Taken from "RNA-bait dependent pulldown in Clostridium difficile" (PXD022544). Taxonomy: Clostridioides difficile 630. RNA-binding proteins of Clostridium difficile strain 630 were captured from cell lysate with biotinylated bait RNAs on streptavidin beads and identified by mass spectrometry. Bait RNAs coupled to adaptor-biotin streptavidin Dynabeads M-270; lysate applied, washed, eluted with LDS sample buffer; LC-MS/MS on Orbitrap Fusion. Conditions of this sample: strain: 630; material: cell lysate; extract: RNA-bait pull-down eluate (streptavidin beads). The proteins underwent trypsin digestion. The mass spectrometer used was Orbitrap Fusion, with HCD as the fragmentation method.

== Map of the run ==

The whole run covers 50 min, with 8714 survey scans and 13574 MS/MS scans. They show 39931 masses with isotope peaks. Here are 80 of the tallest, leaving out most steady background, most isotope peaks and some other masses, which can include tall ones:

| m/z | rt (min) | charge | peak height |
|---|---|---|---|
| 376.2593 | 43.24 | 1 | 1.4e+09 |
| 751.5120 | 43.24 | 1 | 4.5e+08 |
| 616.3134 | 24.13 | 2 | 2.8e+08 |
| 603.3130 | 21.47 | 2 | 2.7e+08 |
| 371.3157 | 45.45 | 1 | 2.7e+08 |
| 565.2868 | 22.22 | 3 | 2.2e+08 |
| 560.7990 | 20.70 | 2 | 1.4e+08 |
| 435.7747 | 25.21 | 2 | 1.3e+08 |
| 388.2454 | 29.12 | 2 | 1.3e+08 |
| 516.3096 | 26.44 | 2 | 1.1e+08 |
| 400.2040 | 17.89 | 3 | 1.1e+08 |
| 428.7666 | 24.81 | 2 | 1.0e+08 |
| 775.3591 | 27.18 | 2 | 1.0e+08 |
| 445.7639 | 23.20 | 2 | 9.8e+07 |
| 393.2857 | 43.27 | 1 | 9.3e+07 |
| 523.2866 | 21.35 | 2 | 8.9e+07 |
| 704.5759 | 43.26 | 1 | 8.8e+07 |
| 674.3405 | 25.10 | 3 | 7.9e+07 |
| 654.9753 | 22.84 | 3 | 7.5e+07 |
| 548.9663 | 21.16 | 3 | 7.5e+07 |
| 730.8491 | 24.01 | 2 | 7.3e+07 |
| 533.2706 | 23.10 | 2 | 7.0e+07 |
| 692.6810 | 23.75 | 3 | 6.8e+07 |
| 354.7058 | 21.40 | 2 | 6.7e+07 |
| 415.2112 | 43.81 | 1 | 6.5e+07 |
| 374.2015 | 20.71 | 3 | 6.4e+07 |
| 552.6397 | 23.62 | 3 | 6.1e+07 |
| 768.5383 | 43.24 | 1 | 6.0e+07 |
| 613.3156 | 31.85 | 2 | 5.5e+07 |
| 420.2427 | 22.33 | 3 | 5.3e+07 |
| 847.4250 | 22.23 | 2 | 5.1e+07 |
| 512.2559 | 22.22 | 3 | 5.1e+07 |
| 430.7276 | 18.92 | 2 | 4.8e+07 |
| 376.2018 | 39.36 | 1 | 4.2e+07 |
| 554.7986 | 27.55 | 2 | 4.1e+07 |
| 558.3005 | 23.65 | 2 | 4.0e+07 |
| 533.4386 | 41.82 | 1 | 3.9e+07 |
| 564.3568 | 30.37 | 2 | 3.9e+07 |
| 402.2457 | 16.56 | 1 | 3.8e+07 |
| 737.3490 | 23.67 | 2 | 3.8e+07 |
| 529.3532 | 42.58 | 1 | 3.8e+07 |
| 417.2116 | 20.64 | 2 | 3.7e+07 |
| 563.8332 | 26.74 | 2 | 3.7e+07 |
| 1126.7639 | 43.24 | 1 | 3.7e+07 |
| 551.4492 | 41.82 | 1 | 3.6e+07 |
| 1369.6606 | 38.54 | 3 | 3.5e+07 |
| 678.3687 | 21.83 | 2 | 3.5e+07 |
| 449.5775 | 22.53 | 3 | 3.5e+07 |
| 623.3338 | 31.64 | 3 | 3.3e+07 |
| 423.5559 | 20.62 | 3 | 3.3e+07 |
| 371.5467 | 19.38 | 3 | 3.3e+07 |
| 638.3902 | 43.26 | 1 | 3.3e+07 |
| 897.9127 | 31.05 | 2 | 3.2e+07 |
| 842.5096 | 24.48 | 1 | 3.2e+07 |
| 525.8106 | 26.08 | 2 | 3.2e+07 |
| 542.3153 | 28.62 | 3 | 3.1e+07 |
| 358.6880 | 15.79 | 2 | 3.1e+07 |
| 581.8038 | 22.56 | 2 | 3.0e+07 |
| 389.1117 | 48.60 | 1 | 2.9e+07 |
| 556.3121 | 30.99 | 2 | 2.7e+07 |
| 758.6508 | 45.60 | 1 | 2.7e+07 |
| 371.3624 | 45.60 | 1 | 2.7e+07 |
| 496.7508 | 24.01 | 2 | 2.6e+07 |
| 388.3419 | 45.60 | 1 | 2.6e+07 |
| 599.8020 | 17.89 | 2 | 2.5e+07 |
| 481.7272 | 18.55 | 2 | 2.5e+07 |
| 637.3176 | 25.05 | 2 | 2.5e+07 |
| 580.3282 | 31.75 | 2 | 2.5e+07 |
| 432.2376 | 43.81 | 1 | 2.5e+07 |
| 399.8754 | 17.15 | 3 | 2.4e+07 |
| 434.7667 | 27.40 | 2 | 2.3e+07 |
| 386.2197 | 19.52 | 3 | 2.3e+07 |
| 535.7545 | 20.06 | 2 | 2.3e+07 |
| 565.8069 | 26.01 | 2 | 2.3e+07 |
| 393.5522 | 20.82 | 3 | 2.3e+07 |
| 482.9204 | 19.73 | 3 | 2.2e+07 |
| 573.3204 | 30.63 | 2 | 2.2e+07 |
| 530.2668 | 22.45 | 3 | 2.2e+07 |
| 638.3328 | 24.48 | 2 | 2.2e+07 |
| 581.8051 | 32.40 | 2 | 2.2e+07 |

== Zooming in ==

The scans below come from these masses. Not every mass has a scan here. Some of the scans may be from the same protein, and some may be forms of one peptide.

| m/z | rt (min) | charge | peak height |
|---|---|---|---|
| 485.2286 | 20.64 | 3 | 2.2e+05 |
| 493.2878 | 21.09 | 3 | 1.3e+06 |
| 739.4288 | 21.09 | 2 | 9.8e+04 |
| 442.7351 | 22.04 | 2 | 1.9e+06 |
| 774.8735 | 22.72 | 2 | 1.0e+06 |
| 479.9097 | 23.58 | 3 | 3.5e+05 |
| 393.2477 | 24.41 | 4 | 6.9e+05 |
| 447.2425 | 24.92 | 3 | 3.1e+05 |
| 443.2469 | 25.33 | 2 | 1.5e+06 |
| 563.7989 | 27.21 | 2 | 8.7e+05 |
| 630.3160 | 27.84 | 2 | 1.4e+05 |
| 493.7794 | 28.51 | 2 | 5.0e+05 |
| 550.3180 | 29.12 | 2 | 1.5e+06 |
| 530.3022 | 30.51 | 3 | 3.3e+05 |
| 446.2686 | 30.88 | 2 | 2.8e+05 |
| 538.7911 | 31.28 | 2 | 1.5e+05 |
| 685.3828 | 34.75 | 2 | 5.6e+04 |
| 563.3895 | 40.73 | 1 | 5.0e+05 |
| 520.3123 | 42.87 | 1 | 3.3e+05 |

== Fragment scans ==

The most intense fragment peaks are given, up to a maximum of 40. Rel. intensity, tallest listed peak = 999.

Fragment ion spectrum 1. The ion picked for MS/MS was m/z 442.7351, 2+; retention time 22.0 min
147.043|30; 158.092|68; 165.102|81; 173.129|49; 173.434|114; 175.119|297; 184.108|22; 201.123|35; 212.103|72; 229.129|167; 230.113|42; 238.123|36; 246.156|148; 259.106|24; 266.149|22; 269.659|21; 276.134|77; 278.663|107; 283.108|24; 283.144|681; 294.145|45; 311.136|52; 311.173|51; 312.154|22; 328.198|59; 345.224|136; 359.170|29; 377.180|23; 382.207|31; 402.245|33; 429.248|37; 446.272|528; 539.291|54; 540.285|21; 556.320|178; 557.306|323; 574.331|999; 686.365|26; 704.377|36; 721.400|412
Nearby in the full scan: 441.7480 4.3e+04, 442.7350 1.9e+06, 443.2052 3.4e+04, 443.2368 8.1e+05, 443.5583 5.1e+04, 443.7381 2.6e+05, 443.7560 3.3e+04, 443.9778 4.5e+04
Peak identities:
175.119  y1 +R
246.156  y2 +A
345.224  y3 +V
446.272  y4 +T
574.331  y5 +Q
721.400  y6 +F
311.136  b2 +YF
158.092  y1-17
229.129  y2-17
328.198  y3-17
429.248  y4-17
556.320  y5-18
557.306  y5-17
278.663  y5-18^2
704.377  y6-17
283.144  a2
173.129  int(TV-28)
201.123  int(TV)
212.103  int(QT-18)
230.113  int(QT)
276.134  int(FQ)
359.170  int(FQT-18)
377.180  int(FQT)
ID: YFQTVAR
Match confidence: 99%

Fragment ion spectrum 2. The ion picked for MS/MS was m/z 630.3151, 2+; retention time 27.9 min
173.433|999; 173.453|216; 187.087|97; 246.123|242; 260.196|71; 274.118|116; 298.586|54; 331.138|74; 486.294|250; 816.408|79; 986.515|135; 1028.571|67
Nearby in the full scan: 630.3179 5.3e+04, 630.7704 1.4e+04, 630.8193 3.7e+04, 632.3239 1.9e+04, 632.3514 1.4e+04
Peak identities:
260.196  y2 +IK
486.294  y4 +PE
816.408  y7 +SQD
986.515  y9 +GL
274.118  b2 +SW
331.138  b3 +G
246.123  a2
ID: SWGLSQDPEIK
Match confidence: 99%

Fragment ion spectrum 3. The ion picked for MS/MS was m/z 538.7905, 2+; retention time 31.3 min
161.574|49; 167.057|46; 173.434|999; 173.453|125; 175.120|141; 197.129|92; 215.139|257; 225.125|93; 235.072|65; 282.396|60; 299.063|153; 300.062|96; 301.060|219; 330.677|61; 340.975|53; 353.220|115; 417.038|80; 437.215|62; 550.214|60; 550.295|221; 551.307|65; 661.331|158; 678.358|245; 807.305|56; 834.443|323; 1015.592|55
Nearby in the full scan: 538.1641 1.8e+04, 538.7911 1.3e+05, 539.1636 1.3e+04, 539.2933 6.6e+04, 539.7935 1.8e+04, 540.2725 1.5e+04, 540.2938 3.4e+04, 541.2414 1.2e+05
Peak identities:
175.120  y1 +R
437.215  y3 +FD
550.295  y4 +L
678.358  y5 +Q
834.443  y7 +GV
661.331  y5-17
330.677  y5-18^2
225.125  b2-18
215.139  a2
ID: ELGVQLFDR
Match confidence: 99%

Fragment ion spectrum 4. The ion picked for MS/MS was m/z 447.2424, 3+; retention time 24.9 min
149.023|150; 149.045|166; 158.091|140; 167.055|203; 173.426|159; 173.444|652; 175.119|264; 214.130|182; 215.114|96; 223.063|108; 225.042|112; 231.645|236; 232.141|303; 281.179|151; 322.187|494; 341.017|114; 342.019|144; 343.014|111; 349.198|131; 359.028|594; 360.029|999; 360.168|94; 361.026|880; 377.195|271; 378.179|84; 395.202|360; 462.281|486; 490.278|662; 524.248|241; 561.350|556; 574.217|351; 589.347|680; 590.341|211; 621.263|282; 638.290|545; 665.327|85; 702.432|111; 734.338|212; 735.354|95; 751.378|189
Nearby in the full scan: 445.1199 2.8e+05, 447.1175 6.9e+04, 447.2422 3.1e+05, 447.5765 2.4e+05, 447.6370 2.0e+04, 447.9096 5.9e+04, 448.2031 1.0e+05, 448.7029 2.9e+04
Peak identities:
175.119  y1 +R
232.141  y2 +G
395.202  y3 +Y
524.248  y4 +E
638.290  y5 +N
751.378  y6 +L
214.130  b2 +GR
377.195  b3 +Y
490.278  b4 +I
589.347  b5 +V
702.432  b6 +L
158.091  y1-17
215.114  y2-17
378.179  y3-17
621.263  y5-17
360.168  b3-17
349.198  a3
462.281  a4
561.350  a5
ID: GRYIVLNEYGR
Match confidence: 99%

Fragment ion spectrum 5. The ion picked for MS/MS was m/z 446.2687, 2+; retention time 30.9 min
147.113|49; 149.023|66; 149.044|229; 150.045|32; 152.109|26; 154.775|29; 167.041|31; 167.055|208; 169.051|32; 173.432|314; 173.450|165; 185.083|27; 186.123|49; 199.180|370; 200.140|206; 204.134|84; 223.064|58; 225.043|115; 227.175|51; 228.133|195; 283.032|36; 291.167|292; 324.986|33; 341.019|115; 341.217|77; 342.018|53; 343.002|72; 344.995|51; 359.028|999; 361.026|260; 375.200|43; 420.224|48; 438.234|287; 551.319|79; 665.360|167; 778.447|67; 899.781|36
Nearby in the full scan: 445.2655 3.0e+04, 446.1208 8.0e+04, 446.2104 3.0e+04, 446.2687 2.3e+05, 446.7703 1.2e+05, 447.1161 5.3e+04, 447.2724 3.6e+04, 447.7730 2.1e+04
Peak identities:
147.113  y1 +K
204.134  y2 +G
291.167  y3 +S
438.234  y4 +F
551.319  y5 +I
665.360  y6 +N
778.447  y7 +I
227.175  b2 +II
341.217  b3 +N
186.123  y2-18
420.224  y4-18
199.180  a2
375.200  int(NIF)
ID: IINIFSGK
Match confidence: 99%

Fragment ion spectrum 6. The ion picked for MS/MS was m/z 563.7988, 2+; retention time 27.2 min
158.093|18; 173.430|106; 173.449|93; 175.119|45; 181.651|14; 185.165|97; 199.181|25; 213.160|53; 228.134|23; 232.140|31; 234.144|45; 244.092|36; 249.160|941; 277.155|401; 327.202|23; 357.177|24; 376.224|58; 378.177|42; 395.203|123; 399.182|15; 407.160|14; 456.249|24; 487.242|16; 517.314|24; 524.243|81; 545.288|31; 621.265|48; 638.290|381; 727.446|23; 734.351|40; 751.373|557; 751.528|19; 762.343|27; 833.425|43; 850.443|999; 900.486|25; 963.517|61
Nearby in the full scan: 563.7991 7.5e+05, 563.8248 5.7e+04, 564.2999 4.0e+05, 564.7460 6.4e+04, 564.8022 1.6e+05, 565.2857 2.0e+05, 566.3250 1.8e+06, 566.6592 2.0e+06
Against scan 4, this peptide measures about 213.12 Da lighter. Recurring here: scan 4's y1, y2, y3, y4, y5 and y6. Shifted by that mass: scan 4's b4 to 277.155 (b2 here), b5 to 376.224 (b3 here).
Peak identities:
175.119  y1 +R
232.140  y2 +G
395.203  y3 +Y
524.243  y4 +E
638.290  y5 +N
751.373  y6 +L
850.443  y7 +V
963.517  y8 +I
277.155  b2 +YI
376.224  b3 +V
158.093  y1-17
378.177  y3-17
621.265  y5-17
734.351  y6-17
833.425  y7-17
249.160  a2
185.165  int(IV-28)
213.160  int(IV)
228.134  int(LN)
244.092  int(NE)
327.202  int(VLN)
357.177  int(LNE)
ID: YIVLNEYGR
Match confidence: 99%

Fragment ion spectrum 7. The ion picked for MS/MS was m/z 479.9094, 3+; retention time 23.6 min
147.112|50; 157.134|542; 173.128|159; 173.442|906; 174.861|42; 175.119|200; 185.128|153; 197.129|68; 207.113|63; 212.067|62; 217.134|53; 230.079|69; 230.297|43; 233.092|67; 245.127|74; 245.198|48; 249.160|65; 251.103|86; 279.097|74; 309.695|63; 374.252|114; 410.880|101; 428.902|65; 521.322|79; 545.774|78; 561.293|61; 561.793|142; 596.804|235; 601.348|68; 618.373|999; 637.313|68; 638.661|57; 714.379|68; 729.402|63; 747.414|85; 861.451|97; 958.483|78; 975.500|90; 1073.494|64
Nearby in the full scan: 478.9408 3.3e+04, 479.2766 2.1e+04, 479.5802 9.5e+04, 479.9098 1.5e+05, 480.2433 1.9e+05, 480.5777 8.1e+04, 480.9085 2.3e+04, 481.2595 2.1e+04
Peak identities:
175.119  y1 +R
374.252  y3 +AK
521.322  y4 +F
618.373  y5 +P
309.695  y5^2
747.414  y6 +E
861.451  y7 +N
975.500  y8 +N
545.774  y9^2 +D
185.128  b2 +AL
601.348  y5-17
729.402  y6-18
958.483  y8-17
1073.494  y9-17
157.134  a2
217.134  int(PF-28)
230.079  int(DN)
245.127  int(PF)
251.103  int(YD-28)
279.097  int(YD)
ID: ALYDNNEPFAKR
Match confidence: 99%

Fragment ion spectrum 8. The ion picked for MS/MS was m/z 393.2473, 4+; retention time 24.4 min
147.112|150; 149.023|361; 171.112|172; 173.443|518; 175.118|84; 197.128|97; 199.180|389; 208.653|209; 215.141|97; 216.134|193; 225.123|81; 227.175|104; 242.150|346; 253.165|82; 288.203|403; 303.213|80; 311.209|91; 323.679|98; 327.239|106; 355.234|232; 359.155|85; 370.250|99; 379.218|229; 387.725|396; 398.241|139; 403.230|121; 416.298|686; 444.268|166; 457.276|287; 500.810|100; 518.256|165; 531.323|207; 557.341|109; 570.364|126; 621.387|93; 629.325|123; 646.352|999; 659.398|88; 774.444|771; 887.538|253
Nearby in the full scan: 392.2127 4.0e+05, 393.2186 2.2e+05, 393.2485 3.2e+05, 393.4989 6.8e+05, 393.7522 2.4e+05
Peak identities:
147.112  y1 +K
659.398  y6
444.268  y8^2 +DI
500.810  y9^2 +L
557.341  y10^2 +I
457.276  b4
570.364  b5 +I
ID: NIKTILDISSPKLK
Match confidence: 35%

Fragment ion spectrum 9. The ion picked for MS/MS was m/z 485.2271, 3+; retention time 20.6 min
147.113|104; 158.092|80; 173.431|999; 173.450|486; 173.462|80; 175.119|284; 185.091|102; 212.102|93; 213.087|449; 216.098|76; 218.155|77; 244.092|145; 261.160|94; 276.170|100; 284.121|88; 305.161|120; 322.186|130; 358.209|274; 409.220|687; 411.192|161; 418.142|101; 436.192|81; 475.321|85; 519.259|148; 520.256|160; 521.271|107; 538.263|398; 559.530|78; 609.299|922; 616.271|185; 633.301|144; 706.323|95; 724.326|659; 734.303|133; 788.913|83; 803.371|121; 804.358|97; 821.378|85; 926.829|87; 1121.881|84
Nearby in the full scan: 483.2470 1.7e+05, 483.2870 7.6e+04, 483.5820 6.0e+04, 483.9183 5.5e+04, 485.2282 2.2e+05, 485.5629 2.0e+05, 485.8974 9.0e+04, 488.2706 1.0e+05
Peak identities:
175.119  y1 +R
322.186  y2 +F
409.220  y3 +S
538.263  y4 +E
609.299  y5 +A
724.326  y6 +D
821.378  y7 +P
411.192  y7^2
276.170  b2 +FK
519.259  b4 +NE
633.301  b5 +N
158.092  y1-17
305.161  y2-17
520.256  y4-18
706.323  y6-18
803.371  y7-18
804.358  y7-17
616.271  b5-17
185.091  int(PD-28)
212.102  int(NP)
213.087  int(PD)
216.098  int(NE-28)
244.092  int(NE)
ID: FKNENPDAESFR
Match confidence: 99%

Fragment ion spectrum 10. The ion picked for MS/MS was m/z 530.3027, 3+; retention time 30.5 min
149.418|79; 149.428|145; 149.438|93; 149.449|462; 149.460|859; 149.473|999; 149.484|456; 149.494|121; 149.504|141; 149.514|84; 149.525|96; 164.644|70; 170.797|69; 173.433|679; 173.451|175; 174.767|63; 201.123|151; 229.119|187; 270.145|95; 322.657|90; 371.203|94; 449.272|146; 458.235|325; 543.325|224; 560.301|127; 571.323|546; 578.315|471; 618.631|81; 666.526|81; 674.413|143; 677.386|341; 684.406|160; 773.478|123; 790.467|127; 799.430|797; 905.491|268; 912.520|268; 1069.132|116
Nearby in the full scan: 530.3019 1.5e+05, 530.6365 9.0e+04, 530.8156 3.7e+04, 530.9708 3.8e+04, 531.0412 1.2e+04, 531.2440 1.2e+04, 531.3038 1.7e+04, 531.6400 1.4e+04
Peak identities:
449.272  y4
578.315  y5 +E
677.386  y6 +V
790.467  y7 +L
905.491  y8 +D
371.203  b3 +RVD
458.235  b4 +S
571.323  b5 +I
684.406  b6 +L
799.430  b7 +D
912.520  b8 +L
560.301  y5-18
543.325  a5
ID: RVDSILDLVESSKK
Match confidence: 99%

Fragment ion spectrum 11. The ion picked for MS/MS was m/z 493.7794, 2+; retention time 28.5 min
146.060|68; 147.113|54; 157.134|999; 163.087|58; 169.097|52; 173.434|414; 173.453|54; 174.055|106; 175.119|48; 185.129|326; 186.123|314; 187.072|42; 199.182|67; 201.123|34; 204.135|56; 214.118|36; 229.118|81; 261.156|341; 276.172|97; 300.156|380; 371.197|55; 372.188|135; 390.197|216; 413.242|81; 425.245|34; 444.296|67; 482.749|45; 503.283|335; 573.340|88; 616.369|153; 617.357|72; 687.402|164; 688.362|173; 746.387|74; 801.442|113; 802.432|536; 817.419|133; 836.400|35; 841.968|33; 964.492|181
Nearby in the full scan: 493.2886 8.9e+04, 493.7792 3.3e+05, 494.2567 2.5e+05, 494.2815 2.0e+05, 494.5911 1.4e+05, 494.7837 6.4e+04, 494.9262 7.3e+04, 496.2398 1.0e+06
Peak identities:
147.113  y1 +K
204.135  y2 +G
261.156  y3 +G
390.197  y4 +E
503.283  y5 +L
616.369  y6 +I
687.402  y7 +A
802.432  y8 +D
185.129  b2 +AL
300.156  b3 +D
371.197  b4 +A
186.123  y2-18
372.188  y4-18
157.134  a2
187.072  int(DA)
201.123  int(LD-28)
229.118  int(LD)
413.242  int(LDAI)
ID: ALDAILEGGK
Match confidence: 99%

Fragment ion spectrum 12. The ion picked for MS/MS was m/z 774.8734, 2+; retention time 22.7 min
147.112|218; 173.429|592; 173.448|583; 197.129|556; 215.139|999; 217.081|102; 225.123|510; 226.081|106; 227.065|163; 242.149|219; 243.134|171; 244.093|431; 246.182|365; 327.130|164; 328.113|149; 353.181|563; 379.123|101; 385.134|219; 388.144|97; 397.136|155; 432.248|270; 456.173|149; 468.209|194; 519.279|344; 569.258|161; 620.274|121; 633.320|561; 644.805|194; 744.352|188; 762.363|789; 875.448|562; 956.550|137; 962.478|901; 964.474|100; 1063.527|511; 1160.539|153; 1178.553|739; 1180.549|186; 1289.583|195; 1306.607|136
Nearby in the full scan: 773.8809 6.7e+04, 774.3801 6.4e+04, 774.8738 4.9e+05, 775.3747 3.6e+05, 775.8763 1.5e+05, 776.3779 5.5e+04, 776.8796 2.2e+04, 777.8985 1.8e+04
Peak identities:
147.112  y1 +K
246.182  y2 +V
432.248  y4 +GE
519.279  y5 +S
633.320  y6 +N
762.363  y7 +E
875.448  y8 +L
962.478  y9 +S
1063.527  y10 +T
1178.553  y11 +D
1306.607  y12 +Q
243.134  b2 +EL
744.352  y7-18
1160.539  y11-18
1289.583  y12-17
644.805  y12-18^2
225.123  b2-18
353.181  b3-18
468.209  b4-18
569.258  b5-18
215.139  a2
217.081  int(DT)
242.149  int(LQ)
244.093  int(QD)
388.144  int(ENSG)
ID: ELQDTSLENSGEVK
Match confidence: 99%

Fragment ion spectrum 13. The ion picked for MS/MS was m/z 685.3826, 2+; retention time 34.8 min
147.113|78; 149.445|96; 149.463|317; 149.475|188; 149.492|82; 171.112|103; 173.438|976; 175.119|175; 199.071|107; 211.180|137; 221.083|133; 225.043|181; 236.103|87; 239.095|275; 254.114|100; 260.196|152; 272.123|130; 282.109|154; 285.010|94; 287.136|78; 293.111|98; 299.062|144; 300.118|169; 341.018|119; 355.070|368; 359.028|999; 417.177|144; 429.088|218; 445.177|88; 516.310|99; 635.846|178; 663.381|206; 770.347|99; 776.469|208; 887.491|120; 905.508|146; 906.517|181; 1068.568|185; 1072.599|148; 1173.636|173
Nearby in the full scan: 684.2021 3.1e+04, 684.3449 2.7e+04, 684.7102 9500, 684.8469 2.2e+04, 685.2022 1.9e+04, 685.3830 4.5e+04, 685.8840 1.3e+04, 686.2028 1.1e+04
Peak identities:
147.113  y1 +K
260.196  y2 +L
1072.599  y9
1173.636  y10 +T
635.846  y11^2 +P
770.347  b7
ID: VPTEDDIINILK
Match confidence: 90%

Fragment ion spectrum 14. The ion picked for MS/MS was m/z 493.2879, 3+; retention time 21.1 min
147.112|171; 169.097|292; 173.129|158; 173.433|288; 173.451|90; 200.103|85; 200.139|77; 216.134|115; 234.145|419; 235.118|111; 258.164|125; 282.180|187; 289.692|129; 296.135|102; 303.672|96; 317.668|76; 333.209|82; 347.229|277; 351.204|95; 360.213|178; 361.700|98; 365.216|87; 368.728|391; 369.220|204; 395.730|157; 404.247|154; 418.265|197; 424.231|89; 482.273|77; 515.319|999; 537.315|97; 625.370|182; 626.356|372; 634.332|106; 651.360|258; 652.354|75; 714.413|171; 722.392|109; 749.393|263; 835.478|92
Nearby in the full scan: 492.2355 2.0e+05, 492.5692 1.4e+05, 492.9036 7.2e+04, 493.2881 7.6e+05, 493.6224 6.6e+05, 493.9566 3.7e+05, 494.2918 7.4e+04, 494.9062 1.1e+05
Peak identities:
147.112  y1 +K
234.145  y2 +S
347.229  y3 +L
418.265  y4 +A
515.319  y5 +P
258.164  y5^2
714.413  y7 +AQ
296.135  b3 +ASH
424.231  b4 +K
537.315  b5 +L
651.360  b6 +N
835.478  b8 +IA
482.273  b9^2 +Q
216.134  y2-18
625.370  y6-18
626.356  y6-17
634.332  b6-17
317.668  b6-17^2
169.097  int(PA)
200.103  int(AQ)
282.180  int(PAL)
ID: ASHKLNIAQPALSK
Match confidence: 99%

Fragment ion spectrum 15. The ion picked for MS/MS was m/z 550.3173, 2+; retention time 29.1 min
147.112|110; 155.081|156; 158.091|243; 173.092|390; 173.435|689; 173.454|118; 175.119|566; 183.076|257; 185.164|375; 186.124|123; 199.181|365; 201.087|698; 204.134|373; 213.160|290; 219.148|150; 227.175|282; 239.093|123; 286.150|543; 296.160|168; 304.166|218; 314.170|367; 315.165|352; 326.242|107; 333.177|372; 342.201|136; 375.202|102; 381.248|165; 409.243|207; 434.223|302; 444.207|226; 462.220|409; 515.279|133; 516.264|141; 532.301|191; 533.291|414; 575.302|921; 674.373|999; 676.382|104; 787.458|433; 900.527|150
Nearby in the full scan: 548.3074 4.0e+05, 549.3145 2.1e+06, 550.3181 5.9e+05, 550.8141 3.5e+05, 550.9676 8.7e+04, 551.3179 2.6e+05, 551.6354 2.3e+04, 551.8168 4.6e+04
Peak identities: no assignments
ID: none found

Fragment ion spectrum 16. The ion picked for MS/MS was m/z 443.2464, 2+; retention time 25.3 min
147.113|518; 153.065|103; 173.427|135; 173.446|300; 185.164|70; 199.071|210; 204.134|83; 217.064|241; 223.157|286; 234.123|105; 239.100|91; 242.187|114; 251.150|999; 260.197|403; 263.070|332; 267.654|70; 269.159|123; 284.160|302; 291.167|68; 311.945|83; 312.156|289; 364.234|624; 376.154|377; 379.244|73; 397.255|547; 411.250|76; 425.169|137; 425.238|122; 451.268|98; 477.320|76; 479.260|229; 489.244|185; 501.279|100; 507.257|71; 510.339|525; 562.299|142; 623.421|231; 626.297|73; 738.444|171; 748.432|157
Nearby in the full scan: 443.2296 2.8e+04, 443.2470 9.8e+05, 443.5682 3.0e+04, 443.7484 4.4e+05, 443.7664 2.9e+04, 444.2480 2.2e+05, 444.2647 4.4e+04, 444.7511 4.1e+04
Peak identities:
147.113  y1 +K
260.197  y2 +L
397.255  y3 +H
510.339  y4 +L
623.421  y5 +L
738.444  y6 +D
263.070  b2 +M[+15.9949]D
376.154  b3 +L
626.297  b5 +LH
242.187  y2-18
379.244  y3-18
199.071  b2-64
312.156  b3-64
425.238  b4-64
562.299  b5-64
411.250  parent-64^2
364.234  int(LLH)
477.320  int(LLHL)
479.260  int(DLLH)
ID: M[+15.9949]DLLHLK
Match confidence: 99%

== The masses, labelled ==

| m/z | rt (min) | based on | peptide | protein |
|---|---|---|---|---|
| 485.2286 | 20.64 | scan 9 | FKNENPDAESFR | sdaB |
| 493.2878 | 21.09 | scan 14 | ASHKLNIAQPALSK | Transcriptional regulator, LysR family (Q183H1) |
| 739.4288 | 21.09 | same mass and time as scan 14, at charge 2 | ASHKLNIAQPALSK | Transcriptional regulator, LysR family (Q183H1) |
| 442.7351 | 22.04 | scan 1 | YFQTVAR | Transcriptional regulator, LysR family (Q183H1) |
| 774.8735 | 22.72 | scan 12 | ELQDTSLENSGEVK | Transcriptional regulator, LysR family (Q183H1) |
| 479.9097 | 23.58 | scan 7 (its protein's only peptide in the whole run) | ALYDNNEPFAKR | DUF4116 domain-containing protein (Q18A04) (rests on one peptide) |
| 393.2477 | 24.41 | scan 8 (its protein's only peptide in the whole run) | NIKTILDISSPKLK (only a guess) | Tagatose-6-phosphate kinase (A0A9P4D9J5), if the peptide is right (rests on one peptide) |
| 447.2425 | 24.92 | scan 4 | GRYIVLNEYGR | Transcriptional regulator, LysR family (Q183H1) |
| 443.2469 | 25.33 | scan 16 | M[+15.9949]DLLHLK | Transcriptional regulator, LysR family (Q183H1) |
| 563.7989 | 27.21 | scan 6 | YIVLNEYGR | Transcriptional regulator, LysR family (Q183H1) |
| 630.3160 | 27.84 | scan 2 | SWGLSQDPEIK | Transcriptional regulator, LysR family (Q183H1) |
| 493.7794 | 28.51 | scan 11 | ALDAILEGGK | Membrane protein (Q186X8) |
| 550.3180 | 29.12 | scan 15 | unknown | - |
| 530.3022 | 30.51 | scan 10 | RVDSILDLVESSKK | Transcriptional regulator, LysR family (Q183H1) |
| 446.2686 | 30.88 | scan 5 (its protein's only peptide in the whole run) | IINIFSGK | Polymer-forming cytoskeletal (Q183T2) (rests on one peptide) |
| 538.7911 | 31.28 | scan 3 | ELGVQLFDR | Transcriptional regulator, LysR family (Q183H1) |
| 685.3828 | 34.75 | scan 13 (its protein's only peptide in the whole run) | VPTEDDIINILK | eutG (rests on one peptide) |
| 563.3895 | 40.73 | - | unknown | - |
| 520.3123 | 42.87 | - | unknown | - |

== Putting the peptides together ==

- Scans 1, 2, 3, 4, 6, 10, 12, 14 and 16: 9 peptides of Transcriptional regulator, LysR family (CD630_27360, Q183H1). These scans cover residues 1-14, 21-34, 42-50, 52-62, 67-94 and 238-248 of its 289 residues.